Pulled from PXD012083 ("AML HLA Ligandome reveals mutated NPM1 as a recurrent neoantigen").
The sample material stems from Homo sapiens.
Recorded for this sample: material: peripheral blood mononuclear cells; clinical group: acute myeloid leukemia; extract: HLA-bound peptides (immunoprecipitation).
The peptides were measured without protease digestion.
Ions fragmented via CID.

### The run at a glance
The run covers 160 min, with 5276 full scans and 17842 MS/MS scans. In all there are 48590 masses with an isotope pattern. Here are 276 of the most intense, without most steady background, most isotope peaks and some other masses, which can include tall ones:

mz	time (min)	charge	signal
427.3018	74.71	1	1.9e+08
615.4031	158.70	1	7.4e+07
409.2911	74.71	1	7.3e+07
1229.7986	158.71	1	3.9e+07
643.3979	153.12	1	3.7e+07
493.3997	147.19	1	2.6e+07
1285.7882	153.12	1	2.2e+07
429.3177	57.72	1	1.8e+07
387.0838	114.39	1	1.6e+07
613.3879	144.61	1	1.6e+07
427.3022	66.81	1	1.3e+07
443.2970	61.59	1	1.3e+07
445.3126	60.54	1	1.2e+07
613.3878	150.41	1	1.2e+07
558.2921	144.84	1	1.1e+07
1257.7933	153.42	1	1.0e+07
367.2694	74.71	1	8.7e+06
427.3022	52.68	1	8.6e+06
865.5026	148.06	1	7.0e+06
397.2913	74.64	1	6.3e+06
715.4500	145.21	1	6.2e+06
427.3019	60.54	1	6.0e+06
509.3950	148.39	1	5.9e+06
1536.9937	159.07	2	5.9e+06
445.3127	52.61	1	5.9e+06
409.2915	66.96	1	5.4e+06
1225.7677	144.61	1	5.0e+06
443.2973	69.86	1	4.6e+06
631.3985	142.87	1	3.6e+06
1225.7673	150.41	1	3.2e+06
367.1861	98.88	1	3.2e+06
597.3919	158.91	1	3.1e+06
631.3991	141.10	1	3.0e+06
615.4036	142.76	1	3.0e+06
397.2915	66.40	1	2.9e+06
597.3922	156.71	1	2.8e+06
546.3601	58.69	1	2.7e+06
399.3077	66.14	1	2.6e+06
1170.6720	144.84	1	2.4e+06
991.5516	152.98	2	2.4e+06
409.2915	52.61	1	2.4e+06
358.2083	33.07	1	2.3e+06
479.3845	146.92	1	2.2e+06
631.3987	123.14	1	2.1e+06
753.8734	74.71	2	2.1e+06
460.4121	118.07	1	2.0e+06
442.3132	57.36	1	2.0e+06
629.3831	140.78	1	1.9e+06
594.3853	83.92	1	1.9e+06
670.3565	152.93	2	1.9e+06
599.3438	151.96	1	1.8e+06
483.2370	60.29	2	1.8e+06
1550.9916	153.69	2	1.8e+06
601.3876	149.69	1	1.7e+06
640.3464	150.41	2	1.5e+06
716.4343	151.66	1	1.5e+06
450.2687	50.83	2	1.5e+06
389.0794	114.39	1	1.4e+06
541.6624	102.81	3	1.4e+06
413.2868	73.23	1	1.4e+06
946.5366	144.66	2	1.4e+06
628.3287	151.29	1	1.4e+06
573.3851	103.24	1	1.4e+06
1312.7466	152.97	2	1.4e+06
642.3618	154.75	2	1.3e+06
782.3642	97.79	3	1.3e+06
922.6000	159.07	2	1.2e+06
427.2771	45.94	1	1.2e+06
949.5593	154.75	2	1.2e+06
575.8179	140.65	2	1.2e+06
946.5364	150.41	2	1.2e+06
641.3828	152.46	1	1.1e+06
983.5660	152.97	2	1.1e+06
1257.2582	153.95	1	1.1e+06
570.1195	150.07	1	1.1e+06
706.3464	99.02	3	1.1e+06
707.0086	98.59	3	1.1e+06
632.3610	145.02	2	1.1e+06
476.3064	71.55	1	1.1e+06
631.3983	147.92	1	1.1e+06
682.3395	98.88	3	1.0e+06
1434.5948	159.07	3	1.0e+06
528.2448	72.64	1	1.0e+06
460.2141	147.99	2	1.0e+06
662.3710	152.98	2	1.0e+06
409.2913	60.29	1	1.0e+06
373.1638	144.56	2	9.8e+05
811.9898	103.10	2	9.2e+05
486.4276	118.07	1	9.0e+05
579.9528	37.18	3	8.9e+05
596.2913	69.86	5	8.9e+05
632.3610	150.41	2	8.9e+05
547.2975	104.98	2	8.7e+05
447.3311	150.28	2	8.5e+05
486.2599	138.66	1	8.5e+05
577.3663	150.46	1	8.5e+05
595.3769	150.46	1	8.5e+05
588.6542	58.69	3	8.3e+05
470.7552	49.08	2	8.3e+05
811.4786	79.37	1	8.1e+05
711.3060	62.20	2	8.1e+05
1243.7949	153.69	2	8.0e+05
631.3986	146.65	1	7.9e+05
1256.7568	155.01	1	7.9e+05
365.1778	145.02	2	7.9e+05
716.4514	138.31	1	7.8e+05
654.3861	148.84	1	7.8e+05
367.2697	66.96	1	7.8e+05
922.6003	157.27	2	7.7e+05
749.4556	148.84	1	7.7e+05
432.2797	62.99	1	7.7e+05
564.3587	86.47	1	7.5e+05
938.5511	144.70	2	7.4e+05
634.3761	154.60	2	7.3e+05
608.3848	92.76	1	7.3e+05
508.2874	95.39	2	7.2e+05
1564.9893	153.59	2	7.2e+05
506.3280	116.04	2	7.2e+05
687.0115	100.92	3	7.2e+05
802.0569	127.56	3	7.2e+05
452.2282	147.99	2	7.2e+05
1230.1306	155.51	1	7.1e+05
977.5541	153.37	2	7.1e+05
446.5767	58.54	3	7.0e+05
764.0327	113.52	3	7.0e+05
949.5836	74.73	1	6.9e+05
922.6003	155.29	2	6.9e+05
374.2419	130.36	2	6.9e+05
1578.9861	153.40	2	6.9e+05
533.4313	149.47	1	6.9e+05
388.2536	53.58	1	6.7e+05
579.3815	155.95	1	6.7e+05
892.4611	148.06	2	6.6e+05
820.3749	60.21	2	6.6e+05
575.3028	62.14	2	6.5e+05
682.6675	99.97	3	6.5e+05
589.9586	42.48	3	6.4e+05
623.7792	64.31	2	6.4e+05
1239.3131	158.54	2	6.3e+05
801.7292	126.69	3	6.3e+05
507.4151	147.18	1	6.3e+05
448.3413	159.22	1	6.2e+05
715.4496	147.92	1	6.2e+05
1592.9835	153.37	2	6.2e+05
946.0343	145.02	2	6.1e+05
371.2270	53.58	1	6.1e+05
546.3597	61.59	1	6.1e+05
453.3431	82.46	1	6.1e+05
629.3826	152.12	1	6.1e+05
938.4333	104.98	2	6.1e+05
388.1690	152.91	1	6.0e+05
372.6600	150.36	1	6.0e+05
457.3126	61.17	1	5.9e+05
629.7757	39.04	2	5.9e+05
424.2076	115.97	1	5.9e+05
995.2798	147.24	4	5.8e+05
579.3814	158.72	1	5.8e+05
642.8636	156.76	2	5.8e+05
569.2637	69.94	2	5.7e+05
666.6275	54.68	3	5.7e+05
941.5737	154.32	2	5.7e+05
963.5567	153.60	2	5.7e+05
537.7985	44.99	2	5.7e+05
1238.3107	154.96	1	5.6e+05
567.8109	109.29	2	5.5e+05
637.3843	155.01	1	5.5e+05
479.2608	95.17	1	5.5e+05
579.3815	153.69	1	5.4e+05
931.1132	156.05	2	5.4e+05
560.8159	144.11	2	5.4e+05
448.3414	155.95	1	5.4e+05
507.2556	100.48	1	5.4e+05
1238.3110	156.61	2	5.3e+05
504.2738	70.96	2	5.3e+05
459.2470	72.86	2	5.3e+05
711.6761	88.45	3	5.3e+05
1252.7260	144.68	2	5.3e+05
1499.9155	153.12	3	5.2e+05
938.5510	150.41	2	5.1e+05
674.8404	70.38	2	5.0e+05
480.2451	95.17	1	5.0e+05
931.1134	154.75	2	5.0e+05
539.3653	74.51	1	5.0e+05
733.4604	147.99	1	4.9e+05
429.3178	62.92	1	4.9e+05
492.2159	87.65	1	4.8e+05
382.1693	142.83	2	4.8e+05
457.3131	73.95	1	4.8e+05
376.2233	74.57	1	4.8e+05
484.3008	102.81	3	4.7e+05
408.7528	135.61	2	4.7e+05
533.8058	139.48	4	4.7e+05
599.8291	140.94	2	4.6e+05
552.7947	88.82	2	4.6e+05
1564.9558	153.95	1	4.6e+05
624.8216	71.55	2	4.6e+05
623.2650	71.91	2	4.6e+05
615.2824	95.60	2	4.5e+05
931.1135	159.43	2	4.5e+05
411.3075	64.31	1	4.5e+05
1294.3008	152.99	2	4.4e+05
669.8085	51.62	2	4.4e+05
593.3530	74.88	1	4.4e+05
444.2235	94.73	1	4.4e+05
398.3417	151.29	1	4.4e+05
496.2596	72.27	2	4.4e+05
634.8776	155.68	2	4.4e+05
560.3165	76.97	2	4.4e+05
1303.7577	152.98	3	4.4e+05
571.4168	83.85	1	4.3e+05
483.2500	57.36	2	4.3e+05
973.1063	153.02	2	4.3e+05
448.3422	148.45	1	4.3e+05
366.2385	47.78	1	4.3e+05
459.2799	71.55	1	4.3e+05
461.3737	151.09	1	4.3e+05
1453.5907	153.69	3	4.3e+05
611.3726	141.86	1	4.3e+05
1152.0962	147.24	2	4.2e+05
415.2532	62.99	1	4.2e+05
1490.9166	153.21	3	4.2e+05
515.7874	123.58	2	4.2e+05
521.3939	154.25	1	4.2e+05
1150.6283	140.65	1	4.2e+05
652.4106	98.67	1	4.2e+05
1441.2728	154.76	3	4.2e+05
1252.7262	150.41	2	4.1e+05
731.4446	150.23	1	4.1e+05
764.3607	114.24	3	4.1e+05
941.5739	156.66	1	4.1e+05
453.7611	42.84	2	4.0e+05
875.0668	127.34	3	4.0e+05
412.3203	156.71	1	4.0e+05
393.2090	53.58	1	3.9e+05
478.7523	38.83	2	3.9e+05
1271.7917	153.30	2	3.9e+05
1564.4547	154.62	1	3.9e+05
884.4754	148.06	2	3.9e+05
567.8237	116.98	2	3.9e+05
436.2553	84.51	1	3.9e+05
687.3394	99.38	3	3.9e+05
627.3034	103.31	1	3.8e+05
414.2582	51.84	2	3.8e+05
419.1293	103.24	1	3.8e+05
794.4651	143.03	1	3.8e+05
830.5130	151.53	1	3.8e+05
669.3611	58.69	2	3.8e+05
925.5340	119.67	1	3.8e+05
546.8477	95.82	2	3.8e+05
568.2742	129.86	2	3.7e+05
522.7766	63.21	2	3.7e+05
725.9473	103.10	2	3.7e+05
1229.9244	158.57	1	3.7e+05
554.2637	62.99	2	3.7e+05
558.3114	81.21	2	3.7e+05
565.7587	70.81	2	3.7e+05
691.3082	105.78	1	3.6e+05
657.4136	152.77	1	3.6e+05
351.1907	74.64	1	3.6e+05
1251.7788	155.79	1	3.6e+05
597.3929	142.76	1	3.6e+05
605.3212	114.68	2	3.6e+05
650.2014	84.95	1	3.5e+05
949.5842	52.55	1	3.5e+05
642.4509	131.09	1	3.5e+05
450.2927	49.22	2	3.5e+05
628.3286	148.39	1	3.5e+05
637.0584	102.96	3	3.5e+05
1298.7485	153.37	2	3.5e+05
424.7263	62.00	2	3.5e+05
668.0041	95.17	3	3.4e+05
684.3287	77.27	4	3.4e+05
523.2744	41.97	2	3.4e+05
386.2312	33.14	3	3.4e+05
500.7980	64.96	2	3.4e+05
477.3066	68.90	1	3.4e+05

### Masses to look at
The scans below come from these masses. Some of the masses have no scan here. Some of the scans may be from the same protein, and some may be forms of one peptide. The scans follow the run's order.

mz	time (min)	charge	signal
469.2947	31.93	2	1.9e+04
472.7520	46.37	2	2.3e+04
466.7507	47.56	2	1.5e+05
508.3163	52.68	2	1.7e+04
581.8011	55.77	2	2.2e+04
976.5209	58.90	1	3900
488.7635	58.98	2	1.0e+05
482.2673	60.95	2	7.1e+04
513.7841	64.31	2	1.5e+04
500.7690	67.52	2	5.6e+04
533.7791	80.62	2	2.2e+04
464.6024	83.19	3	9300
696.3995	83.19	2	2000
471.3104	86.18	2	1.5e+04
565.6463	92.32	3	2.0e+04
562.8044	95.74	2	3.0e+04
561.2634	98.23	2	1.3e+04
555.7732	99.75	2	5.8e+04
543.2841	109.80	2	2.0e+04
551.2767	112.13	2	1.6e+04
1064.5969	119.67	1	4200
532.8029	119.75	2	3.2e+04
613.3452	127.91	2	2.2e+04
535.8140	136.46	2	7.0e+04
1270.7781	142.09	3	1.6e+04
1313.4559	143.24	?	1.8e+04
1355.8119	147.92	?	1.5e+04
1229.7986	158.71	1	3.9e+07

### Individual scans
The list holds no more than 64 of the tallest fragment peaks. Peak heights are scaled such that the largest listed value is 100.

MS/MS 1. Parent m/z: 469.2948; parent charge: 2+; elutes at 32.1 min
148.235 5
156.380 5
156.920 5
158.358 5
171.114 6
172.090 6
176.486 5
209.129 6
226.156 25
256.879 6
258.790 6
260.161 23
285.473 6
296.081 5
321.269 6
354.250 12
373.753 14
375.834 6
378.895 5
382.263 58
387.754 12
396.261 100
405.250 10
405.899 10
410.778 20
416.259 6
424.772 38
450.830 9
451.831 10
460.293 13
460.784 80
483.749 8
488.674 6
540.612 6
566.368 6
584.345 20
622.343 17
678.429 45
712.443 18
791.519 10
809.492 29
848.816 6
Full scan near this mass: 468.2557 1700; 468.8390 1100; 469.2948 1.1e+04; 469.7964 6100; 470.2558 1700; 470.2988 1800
Likeliest peptide: KPKPAGVLGA
Assignment confidence: 99%
Protein: Sister chromatid cohesion protein PDS5 homolog A (PDS5A, Q29RF7)
Assigned peaks:
171.114	internal LG
209.129	b2-NH3
226.156	b2
260.161	y3
354.250	b3
387.754	b8-NH3^2
396.261	b8^2
405.250	y9^2
416.259	b9-NH3^2
424.772	b9^2
460.293	prec-H2O^2
460.784	prec-NH3^2
584.345	y7
678.429	b7
712.443	y8
791.519	b8
809.492	y9

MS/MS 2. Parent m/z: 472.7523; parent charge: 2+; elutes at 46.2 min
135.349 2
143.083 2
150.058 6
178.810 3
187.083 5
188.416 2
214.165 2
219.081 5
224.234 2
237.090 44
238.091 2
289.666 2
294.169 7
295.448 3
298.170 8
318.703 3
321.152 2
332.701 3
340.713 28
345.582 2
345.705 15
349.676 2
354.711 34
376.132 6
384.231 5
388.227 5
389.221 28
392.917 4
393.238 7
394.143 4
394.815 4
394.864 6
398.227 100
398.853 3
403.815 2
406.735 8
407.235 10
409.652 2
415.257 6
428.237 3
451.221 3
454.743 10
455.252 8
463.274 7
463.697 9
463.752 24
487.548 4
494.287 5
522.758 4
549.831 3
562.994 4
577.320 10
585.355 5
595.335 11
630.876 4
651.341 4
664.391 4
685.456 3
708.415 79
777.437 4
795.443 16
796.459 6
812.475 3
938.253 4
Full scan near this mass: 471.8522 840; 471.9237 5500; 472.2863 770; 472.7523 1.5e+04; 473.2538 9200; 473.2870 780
Likeliest peptide: HRVTTISM
Assignment confidence: 99%
Protein: Protein virilizer homolog (VIRMA, Q69YN4)
Assigned peaks:
150.058	y1
219.081	y2-H2O
237.090	y2
294.169	b2
298.170	b5^2
345.705	b6-H2O^2
354.711	b6^2
389.221	b7-H2O^2
393.238	b3
398.227	b7^2
415.257	internal VTTI
451.221	y4
463.752	prec-H2O^2
494.287	b4
577.320	b5-H2O
595.335	b5
651.341	y6
708.415	b6
777.437	b7-H2O
795.443	b7

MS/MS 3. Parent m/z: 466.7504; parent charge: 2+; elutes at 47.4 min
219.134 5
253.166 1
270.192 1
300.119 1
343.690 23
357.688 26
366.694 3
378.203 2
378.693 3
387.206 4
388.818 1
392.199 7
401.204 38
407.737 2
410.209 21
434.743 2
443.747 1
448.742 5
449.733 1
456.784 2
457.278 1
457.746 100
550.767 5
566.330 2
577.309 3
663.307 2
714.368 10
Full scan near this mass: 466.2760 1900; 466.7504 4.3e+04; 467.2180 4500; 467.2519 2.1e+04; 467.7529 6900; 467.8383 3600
Likeliest peptide: IRYSGHSL
Assignment confidence: 99%
Protein: Platelet glycoprotein Ib alpha chain (GP1BA, P07359)
Assigned peaks:
219.134	y2
253.166	b2-NH3
270.192	b2
357.688	b6^2
392.199	b7-H2O^2
401.204	b7^2
410.209	y7^2
457.746	prec-H2O^2
577.309	b5
663.307	y6
714.368	b6

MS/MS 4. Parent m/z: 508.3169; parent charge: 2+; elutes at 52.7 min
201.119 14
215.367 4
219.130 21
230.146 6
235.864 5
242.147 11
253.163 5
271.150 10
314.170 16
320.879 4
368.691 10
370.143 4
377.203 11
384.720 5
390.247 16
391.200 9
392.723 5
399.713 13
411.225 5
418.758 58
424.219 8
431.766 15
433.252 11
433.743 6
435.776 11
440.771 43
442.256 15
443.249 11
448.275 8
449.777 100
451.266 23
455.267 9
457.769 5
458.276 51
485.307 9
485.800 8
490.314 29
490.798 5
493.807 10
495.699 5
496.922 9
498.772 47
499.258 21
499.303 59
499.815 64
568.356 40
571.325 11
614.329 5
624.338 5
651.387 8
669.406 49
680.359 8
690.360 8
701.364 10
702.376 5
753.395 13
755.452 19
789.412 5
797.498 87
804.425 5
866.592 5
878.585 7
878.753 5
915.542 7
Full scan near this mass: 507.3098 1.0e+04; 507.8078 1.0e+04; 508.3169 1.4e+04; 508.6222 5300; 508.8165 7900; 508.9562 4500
Likeliest peptide: NRLALTKTV
Assignment confidence: 99%
Protein: Histone acetyltransferase KAT8 (KAT8, Q9H7Z6)
Assigned peaks:
219.130	y2
271.150	b2
390.247	b7-H2O^2
440.771	b8-H2O^2
448.275	y4
449.777	b8^2
455.267	b4
499.303	prec-H2O^2
568.356	b5
651.387	b6-H2O
669.406	b6
797.498	b7

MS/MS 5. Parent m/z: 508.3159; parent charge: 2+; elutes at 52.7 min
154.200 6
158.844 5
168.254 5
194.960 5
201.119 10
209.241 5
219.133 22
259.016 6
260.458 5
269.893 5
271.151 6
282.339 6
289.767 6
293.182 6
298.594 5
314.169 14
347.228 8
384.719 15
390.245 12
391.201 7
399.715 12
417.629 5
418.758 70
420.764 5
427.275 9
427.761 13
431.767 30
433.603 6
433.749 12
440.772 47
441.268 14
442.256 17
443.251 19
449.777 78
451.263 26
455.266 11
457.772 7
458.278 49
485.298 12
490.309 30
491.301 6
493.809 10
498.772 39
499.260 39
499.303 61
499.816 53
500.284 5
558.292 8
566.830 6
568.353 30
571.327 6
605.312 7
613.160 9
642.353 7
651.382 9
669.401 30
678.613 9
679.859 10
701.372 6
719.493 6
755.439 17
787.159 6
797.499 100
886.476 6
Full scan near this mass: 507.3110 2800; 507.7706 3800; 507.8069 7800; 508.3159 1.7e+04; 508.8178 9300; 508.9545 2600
The same precursor as scan 4 and at about the same time. Shared peaks include scan 4's b2, b4, b5, b6, b7, b8^2 and y2.
Likeliest peptide: NRLALTKTV
Assignment confidence: 99%
Protein: Histone acetyltransferase KAT8 (KAT8, Q9H7Z6)
Assigned peaks:
219.133	y2
271.151	b2
347.228	y3
390.245	b7-H2O^2
427.275	a4
440.772	b8-H2O^2
441.268	b8-NH3^2
449.777	b8^2
455.266	b4
499.303	prec-H2O^2
568.353	b5
651.382	b6-H2O
669.401	b6
797.499	b7

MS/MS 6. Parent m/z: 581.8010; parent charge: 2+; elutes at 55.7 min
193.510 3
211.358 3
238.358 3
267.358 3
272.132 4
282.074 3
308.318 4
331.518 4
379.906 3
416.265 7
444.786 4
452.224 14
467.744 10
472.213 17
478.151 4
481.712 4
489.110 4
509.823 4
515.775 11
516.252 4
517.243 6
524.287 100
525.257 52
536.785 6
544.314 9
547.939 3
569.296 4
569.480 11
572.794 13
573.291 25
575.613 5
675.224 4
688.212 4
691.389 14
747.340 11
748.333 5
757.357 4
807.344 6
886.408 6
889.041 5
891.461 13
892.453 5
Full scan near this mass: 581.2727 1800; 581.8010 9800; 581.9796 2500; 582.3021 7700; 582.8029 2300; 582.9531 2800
Likeliest peptide: DRAEFQRQL
Assignment confidence: 99%
Protein: Aryl hydrocarbon receptor (AHR, P35869)
Assigned peaks:
272.132	b2
416.265	y3
452.224	b7^2
472.213	b4
515.775	y8-NH3^2
516.252	b8^2
524.287	y8^2
544.314	y4
572.794	prec-H2O^2
573.291	prec-NH3^2
691.389	y5
747.340	b6
886.408	b7-NH3
891.461	y7

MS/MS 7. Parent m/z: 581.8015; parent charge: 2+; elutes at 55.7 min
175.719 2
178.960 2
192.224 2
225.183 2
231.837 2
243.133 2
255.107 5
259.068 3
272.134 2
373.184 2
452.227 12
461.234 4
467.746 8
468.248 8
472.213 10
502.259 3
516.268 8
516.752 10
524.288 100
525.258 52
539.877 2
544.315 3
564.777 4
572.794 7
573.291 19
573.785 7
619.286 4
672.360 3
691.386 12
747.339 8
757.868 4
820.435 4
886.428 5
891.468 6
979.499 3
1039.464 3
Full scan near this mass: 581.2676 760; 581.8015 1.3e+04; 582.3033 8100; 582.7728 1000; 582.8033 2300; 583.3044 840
Same precursor as scan 6 and at about the same time. Shared peaks include that scan's b2, b4, b6, b7^2, y4, y5, y7 and y8^2.
Likeliest peptide: DRAEFQRQL
Assignment confidence: 99%
Protein: Aryl hydrocarbon receptor (AHR, P35869)
Assigned peaks:
243.133	y2-NH3
255.107	b2-NH3
272.134	b2
452.227	b7^2
472.213	b4
524.288	y8^2
544.315	y4
572.794	prec-H2O^2
573.291	prec-NH3^2
619.286	b5
691.386	y5
747.339	b6
820.435	y6
886.428	b7-NH3
891.468	y7

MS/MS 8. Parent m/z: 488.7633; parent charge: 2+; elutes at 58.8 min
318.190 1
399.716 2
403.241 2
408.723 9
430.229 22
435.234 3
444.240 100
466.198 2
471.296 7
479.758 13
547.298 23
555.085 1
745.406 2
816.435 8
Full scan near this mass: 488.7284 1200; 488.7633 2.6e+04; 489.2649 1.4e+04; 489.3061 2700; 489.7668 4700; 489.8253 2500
Likeliest peptide: NRYIPTAAA
Assignment confidence: 99%
Protein: Protein transport protein Sec61 subunit alpha isoform 2 (SEC61A2, Q9H9S3) (or a close relative)
Assigned peaks:
399.716	b7-H2O^2
408.723	b7^2
430.229	y5
435.234	b8-H2O^2
444.240	b8^2
479.758	prec-H2O^2
547.298	b4
745.406	b6
816.435	b7

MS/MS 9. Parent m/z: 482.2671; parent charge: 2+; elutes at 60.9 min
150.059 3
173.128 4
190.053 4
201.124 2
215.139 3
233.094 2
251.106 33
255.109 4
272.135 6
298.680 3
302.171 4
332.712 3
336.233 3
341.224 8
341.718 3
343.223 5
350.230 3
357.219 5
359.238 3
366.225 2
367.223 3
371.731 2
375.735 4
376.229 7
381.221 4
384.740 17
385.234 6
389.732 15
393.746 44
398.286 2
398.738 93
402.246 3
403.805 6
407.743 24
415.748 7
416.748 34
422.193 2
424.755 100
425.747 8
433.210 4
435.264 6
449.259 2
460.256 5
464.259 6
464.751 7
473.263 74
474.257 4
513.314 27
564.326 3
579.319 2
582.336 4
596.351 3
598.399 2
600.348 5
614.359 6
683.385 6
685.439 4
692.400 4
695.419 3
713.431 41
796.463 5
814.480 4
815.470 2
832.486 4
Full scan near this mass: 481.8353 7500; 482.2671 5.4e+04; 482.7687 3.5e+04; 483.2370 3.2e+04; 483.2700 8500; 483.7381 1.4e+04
Likeliest peptide: DRLKSLTM
Assignment confidence: 99%
Protein: Protein zyg-11 homolog A (ZYG11A, Q6WRX3) (or a close relative)
Assigned peaks:
150.059	y1
173.128	internal SL-CO
201.124	internal SL
215.139	internal LT
233.094	y2-H2O
251.106	y2
255.109	b2-NH3
272.135	b2
302.171	internal SLT
357.219	b6^2
398.286	internal RLK
398.738	b7-H2O^2
407.743	b7^2
415.748	y7-H2O^2
424.755	y7^2
433.210	y4-H2O
473.263	prec-H2O^2
513.314	b4
579.319	y5
582.336	b5-H2O
600.348	b5
685.439	a6
692.400	y6
695.419	b6-H2O
713.431	b6
796.463	b7-H2O
814.480	b7

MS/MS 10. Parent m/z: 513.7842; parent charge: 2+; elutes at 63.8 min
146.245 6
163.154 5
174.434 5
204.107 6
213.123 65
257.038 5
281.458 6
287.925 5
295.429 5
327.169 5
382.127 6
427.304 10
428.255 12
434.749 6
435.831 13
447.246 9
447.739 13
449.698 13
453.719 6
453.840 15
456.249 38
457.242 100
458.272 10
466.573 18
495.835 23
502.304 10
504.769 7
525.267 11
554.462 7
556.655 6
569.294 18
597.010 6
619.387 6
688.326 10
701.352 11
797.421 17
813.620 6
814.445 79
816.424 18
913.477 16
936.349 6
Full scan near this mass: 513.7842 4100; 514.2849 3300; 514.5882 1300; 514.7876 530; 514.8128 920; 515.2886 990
Likeliest peptide: IPKYPTNPP
Assignment confidence: 99%
Protein: Nuclear protein MDM1 (MDM1, Q8TC05)
Assigned peaks:
213.123	y2
327.169	y3
447.246	b8-H2O^2
447.739	b8-NH3^2
456.249	b8^2
457.242	y8^2
502.304	b4
525.267	y5
688.326	y6
797.421	b7-NH3
814.445	b7
816.424	y7
913.477	y8

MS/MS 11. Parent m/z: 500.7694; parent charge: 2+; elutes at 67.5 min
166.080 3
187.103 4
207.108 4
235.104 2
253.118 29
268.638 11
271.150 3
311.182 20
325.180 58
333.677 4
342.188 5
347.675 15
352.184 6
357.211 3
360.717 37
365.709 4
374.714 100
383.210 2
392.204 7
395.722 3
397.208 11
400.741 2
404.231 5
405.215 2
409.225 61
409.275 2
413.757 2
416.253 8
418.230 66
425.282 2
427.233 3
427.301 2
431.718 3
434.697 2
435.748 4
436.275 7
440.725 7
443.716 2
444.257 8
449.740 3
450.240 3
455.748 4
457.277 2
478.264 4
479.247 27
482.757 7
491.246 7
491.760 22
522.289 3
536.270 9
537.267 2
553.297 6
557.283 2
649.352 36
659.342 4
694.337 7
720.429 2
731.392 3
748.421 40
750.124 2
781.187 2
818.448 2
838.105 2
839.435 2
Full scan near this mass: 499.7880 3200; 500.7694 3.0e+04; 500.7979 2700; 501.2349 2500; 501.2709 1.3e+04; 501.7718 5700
Likeliest peptide: NRAHGLVSF
Assignment confidence: 99%
Protein: Serine protease 57 (PRSS57, Q6UWY2)
Assigned peaks:
235.104	y2-H2O
253.118	y2
268.638	b5^2
271.150	b2
325.180	b6^2
342.188	b3
352.184	y3
357.211	internal GLVS
365.709	b7-H2O^2
374.714	b7^2
409.225	b8-H2O^2
418.230	b8^2
479.247	b4
491.760	prec-H2O^2
522.289	y5
536.270	b5
649.352	b6
720.429	a7
731.392	b7-NH3
748.421	b7

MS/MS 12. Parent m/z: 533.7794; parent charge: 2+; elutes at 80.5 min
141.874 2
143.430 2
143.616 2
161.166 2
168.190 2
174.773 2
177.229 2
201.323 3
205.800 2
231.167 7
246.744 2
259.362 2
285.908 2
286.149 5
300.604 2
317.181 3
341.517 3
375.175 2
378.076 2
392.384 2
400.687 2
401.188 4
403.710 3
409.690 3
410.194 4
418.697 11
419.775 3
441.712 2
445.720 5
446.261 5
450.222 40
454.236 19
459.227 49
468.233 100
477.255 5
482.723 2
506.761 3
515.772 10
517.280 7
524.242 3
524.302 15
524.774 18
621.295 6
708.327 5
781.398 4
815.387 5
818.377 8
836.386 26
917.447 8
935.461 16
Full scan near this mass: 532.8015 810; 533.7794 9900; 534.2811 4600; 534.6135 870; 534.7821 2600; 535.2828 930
Likeliest peptide: ERFSTSQVL
Assignment confidence: 99%
Protein: E3 ubiquitin-protein ligase RNF135 (RNF135, Q8IUD6)
Assigned peaks:
231.167	y2
286.149	b2
409.690	b7-H2O^2
418.697	b7^2
446.261	y4
459.227	b8-H2O^2
468.233	b8^2
524.774	prec-H2O^2
621.295	b5
708.327	b6
781.398	y7
818.377	b7-H2O
836.386	b7
917.447	b8-H2O
935.461	b8

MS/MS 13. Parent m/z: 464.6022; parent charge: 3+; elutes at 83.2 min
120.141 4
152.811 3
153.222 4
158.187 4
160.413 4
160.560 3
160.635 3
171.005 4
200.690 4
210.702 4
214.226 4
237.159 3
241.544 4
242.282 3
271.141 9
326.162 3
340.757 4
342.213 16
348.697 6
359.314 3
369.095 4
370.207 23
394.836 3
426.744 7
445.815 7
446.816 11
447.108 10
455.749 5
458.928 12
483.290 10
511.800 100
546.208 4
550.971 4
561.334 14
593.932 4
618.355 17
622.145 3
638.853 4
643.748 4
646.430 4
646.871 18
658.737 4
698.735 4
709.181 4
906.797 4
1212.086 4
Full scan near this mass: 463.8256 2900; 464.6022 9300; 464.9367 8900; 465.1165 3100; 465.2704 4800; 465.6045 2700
Likeliest peptide: VGNVGLRPPMVPR
Assignment confidence: 99%
Protein: Lysophosphatidylcholine acyltransferase 2 (LPCAT2, Q7L5N7)
Assigned peaks:
271.141	b3
342.213	a4
348.697	y6^2
370.207	b4
426.744	y7^2
458.928	prec-NH3^3
483.290	y8^2
511.800	y9^2
561.334	y10^2
618.355	y11^2
646.871	y12^2

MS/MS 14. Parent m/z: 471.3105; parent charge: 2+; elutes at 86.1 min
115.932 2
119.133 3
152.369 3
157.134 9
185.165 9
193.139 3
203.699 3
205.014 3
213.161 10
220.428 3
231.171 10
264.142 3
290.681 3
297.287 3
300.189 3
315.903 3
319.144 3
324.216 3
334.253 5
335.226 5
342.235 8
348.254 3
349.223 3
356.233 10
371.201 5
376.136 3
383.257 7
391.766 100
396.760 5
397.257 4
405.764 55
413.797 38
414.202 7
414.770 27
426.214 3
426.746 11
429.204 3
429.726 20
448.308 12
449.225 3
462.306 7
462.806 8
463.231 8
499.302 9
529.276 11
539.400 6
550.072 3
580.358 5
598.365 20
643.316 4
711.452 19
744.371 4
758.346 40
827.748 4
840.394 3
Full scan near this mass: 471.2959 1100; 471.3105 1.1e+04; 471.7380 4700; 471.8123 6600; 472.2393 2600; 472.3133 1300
Likeliest peptide: DRVKVLVL
Assignment confidence: 98%
Protein: Rab-like protein 3 (RABL3, Q5HYI8)
Assigned peaks:
213.161	y2-H2O
231.171	y2
290.681	b5-H2O^2
356.233	b6^2
371.201	b3
396.760	b7-H2O^2
397.257	b7-NH3^2
405.764	b7^2
413.797	y7^2
462.306	prec-H2O^2
462.806	prec-NH3^2
499.302	b4
580.358	b5-H2O
598.365	b5
711.452	b6
Probably co-isolated: AIDNPLHY [z=2] - b4 414.202, y4 529.276, y5 643.316, y6 758.346

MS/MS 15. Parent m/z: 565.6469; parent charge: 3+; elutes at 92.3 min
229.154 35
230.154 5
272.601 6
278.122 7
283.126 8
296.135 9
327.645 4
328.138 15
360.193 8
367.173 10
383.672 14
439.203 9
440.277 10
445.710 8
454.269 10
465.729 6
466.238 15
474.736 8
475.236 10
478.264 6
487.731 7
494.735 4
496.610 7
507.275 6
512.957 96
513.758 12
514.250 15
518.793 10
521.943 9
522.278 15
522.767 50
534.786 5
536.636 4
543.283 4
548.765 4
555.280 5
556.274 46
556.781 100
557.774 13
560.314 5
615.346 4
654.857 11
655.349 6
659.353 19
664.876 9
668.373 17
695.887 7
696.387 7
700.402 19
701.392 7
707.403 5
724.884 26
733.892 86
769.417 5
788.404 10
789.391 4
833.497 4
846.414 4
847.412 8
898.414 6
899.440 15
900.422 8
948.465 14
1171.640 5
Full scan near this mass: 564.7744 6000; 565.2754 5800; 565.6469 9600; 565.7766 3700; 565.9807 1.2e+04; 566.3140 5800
Likeliest peptide: SAHAVKISIEGNKMPL
Assignment confidence: 90%
Protein: Protein IWS1 homolog (IWS1, Q96ST2)
Assigned peaks:
229.154	y2
278.122	b3-H2O
296.135	b3
360.193	y3
367.173	b4
454.269	b9^2
466.238	b5
512.957	y14^3
518.793	b10^2
536.636	y15^3
615.346	y11^2
659.353	y6
664.876	y12^2
668.373	b13^2
700.402	y13^2
724.884	b14-H2O^2
733.892	b14^2
788.404	y7

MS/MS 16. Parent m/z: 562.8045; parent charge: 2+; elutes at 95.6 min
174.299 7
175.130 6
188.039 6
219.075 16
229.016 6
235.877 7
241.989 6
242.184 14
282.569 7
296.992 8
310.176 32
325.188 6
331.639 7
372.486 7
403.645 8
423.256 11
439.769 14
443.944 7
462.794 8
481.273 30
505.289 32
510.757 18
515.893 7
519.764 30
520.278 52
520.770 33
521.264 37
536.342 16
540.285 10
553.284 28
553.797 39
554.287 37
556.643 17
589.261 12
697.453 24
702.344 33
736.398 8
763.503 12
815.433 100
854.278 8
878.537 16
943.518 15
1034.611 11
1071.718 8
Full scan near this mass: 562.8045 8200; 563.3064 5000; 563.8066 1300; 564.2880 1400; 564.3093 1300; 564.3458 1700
Likeliest peptide: DMDKVLLKY
Assignment confidence: 99%
Protein: Myocyte-specific enhancer factor 2A (MEF2A, Q02078) (or a close relative)
Assigned peaks:
219.075	a2
242.184	internal LK
310.176	y2
423.256	y3
439.769	y7^2
505.289	y8^2
536.342	y4
553.797	prec-H2O^2
554.287	prec-NH3^2
589.261	b5
702.344	b6
763.503	y6
815.433	b7
878.537	y7
943.518	b8

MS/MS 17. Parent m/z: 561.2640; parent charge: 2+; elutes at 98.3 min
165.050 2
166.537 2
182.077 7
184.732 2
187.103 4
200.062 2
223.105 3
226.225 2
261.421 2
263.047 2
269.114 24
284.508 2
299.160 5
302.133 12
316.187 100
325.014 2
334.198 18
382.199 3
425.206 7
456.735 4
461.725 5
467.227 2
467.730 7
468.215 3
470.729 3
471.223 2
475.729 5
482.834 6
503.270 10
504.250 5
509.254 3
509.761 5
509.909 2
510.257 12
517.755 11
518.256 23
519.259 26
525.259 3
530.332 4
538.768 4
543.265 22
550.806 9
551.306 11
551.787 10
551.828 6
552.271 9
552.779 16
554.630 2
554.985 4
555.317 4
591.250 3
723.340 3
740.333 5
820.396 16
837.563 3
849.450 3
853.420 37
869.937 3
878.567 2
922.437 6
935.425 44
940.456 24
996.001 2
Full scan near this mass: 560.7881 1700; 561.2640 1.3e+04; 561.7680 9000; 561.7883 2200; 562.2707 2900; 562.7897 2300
Likeliest peptide: SVDPHGFISY
Assignment confidence: 99%
Protein: Mitochondrial import inner membrane translocase subunit TIM50 (TIMM50, Q3ZCQ8)
Assigned peaks:
269.114	y2
302.133	b3
382.199	y3
461.725	b9-H2O^2
468.215	y8^2
470.729	b9^2
517.755	y9^2
552.271	prec-H2O^2
723.340	y6
740.333	b7
820.396	y7
853.420	b8
922.437	b9-H2O
935.425	y8
940.456	b9

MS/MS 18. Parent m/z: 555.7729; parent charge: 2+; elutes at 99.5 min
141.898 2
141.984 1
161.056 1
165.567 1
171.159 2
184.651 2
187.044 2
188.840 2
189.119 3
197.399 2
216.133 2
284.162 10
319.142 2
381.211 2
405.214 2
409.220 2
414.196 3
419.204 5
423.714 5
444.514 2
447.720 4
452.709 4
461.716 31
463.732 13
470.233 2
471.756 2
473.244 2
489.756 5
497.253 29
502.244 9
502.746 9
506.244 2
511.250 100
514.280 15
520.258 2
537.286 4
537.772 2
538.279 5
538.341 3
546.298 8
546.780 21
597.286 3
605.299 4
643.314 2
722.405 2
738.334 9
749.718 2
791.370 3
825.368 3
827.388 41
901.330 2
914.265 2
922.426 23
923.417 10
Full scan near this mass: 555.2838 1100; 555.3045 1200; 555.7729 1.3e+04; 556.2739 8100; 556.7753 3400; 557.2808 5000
Likeliest peptide: SPVPSHWMVA
Assignment confidence: 99%
Protein: B-cell antigen receptor complex-associated protein beta chain (CD79B, P40259)
Assigned peaks:
284.162	b3
381.211	b4
414.196	y7^2
452.709	b8-H2O^2
461.716	b8^2
463.732	y8^2
502.244	b9-H2O^2
502.746	b9-H2O^2 M+1
506.244	y4
511.250	b9^2
605.299	b6
827.388	y7
922.426	b8

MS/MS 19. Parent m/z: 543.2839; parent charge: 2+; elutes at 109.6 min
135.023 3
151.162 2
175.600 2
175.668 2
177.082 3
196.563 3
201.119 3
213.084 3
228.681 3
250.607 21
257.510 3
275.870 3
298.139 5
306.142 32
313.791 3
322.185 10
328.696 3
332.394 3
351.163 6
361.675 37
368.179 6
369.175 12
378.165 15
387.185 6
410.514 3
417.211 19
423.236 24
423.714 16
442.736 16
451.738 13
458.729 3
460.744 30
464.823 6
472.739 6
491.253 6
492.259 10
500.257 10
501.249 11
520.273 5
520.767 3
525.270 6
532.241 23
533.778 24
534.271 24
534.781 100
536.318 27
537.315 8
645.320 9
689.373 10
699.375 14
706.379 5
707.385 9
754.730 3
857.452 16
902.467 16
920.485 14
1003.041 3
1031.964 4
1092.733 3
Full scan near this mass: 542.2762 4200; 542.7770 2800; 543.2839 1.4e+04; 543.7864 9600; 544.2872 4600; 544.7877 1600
Likeliest peptide: EVSAYLTRF
Assignment confidence: 99%
Protein: Armadillo repeat-containing protein 6 (ARMC6, Q6NXE6)
Assigned peaks:
201.119	a2
298.139	b3-H2O
322.185	y2
369.175	b4-H2O
387.185	b4
423.236	y3
451.738	b8-H2O^2
460.744	b8^2
532.241	b5-H2O
534.271	prec-H2O^2
534.781	prec-NH3^2
536.318	y4
645.320	b6-H2O
699.375	y5
857.452	y7
902.467	b8-H2O
920.485	b8

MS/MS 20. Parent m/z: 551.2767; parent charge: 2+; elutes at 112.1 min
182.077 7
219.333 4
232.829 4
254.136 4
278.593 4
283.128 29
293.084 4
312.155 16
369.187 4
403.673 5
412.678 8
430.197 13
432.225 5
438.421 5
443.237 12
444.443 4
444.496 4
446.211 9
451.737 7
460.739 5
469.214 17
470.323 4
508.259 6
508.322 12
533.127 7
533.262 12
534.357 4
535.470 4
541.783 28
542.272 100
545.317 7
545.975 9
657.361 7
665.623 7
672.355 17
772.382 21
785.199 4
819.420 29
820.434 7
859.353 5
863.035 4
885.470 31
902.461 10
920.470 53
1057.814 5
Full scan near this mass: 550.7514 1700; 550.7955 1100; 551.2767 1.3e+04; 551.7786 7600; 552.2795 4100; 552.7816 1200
Likeliest peptide: DTLDKVFTY
Assignment confidence: 99%
Protein: Fatty acid CoA ligase Acsl3 (ACSL3, O95573)
Assigned peaks:
283.128	y2
312.155	b3-H2O
430.197	y3
443.237	y7^2
451.737	b8-H2O^2
460.739	b8^2
542.272	prec-H2O^2
657.361	y5
672.355	b6
772.382	y6
819.420	b7
885.470	y7
902.461	b8-H2O
920.470	b8

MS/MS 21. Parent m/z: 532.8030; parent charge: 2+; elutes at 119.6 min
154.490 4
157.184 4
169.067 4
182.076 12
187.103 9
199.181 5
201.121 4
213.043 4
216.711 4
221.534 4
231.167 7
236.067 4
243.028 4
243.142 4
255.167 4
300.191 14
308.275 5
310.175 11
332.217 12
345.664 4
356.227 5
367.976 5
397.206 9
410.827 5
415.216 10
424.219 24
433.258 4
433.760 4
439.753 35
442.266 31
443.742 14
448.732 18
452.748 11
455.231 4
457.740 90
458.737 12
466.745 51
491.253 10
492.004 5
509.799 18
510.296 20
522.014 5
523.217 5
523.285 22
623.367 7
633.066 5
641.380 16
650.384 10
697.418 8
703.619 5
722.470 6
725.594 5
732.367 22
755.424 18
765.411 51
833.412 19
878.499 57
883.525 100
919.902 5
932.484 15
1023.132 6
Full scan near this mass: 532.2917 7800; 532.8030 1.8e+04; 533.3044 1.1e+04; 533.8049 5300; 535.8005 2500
Likeliest peptide: SVIDIINKY
Assignment confidence: 99%
Protein: Inactive phospholipase C-like protein 2 (PLCL2, Q9UPR0)
Assigned peaks:
300.191	b3
310.175	y2
356.227	internal INK
397.206	b4-H2O
415.216	b4
424.219	y3
433.258	b8-H2O^2
433.760	b8-NH3^2
439.753	y7^2
442.266	b8^2
510.296	b5-H2O
623.367	b6-H2O
641.380	b6
650.384	y5
755.424	b7
765.411	y6
878.499	y7
883.525	b8

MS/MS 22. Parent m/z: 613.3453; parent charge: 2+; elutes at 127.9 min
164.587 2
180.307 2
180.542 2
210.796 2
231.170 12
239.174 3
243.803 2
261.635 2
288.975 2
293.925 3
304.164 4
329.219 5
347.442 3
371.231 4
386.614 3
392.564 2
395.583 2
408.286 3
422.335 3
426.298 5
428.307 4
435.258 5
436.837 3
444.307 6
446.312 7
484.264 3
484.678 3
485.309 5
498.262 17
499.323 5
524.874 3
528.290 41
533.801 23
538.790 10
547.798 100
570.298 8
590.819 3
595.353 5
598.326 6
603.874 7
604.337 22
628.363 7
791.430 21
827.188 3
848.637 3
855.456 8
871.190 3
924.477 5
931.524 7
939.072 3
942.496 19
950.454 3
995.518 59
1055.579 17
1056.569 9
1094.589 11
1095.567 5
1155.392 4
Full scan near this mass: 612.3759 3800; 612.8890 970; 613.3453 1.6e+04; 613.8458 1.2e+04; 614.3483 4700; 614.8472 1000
Likeliest peptide: AVLSKEYGFVL
Assignment confidence: 99%
Protein: Glutathione S-transferase 3, mitochondrial (MGST3, O14880)
Assigned peaks:
231.170	y2
304.164	internal GFV
329.219	internal LSK
371.231	b4
435.258	y4
498.262	b9^2
499.323	b5
528.290	y9^2
538.790	b10-H2O^2
547.798	b10^2
598.326	y5
604.337	prec-H2O^2
628.363	b6
791.430	b7
855.456	y7
924.477	y8-H2O
942.496	y8
995.518	b9
1055.579	y9
1094.589	b10

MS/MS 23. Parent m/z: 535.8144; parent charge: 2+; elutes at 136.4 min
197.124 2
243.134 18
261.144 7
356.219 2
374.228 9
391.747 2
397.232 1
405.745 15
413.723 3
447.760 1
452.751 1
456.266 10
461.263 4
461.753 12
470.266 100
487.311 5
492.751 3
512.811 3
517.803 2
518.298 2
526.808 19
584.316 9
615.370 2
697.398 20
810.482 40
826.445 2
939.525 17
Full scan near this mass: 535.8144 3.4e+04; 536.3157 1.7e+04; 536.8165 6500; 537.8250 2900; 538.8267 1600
Likeliest peptide: DRLAQILEL
Assignment confidence: 75%
Could also be: EVRAQLLEL [25%]
Another sequence also explains some of the peaks.
Protein: Protein EFR3 homolog A (EFR3A, Q14156), if the peptide is right
Assigned peaks for the first candidate:
243.134	y2-H2O
261.144	y2
356.219	y3-H2O
374.228	y3
397.232	b7-NH3^2
405.745	b7^2
461.263	b8-H2O^2
461.753	b8-NH3^2
470.266	b8^2
487.311	y4
526.808	prec-H2O^2
584.316	b5
615.370	y5
697.398	b6
810.482	b7
939.525	b8

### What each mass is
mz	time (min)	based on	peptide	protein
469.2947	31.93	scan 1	KPKPAGVLGA	PDS5A
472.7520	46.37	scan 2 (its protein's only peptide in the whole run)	HRVTTISM	VIRMA (rests on one peptide)
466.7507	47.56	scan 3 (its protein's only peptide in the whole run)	IRYSGHSL	GP1BA (rests on one peptide)
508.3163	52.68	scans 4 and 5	NRLALTKTV	KAT8
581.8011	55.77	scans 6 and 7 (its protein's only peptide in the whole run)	DRAEFQRQL	AHR (rests on one peptide)
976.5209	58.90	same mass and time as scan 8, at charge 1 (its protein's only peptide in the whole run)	NRYIPTAAA	SEC61A2 (or a close relative) (rests on one peptide)
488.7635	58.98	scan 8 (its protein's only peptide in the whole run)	NRYIPTAAA	SEC61A2 (or a close relative) (rests on one peptide)
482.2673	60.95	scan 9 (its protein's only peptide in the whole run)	DRLKSLTM	ZYG11A (or a close relative) (rests on one peptide)
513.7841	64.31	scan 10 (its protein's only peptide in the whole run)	IPKYPTNPP	MDM1 (rests on one peptide)
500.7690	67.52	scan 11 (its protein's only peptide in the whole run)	NRAHGLVSF	PRSS57 (rests on one peptide)
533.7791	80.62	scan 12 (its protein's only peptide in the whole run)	ERFSTSQVL	RNF135 (rests on one peptide)
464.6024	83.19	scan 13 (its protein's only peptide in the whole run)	VGNVGLRPPMVPR	LPCAT2 (rests on one peptide)
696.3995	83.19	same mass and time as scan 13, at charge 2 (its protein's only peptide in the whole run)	VGNVGLRPPMVPR	LPCAT2 (rests on one peptide)
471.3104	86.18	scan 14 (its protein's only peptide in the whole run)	DRVKVLVL	RABL3 (rests on one peptide)
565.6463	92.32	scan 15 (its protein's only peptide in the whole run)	SAHAVKISIEGNKMPL	IWS1 (rests on one peptide)
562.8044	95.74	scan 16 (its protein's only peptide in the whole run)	DMDKVLLKY	MEF2A (or a close relative) (rests on one peptide)
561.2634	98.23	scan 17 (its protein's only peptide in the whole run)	SVDPHGFISY	TIMM50 (rests on one peptide)
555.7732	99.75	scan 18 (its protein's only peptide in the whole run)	SPVPSHWMVA	CD79B (rests on one peptide)
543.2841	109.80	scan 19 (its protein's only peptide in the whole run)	EVSAYLTRF	ARMC6 (rests on one peptide)
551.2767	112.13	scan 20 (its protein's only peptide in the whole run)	DTLDKVFTY	ACSL3 (rests on one peptide)
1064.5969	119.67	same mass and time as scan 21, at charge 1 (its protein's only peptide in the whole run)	SVIDIINKY	PLCL2 (rests on one peptide)
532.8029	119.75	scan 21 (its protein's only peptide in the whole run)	SVIDIINKY	PLCL2 (rests on one peptide)
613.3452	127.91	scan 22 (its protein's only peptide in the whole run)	AVLSKEYGFVL	MGST3 (rests on one peptide)
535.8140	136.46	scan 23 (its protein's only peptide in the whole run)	DRLAQILEL (uncertain)	EFR3A, if the peptide is right (rests on one peptide)
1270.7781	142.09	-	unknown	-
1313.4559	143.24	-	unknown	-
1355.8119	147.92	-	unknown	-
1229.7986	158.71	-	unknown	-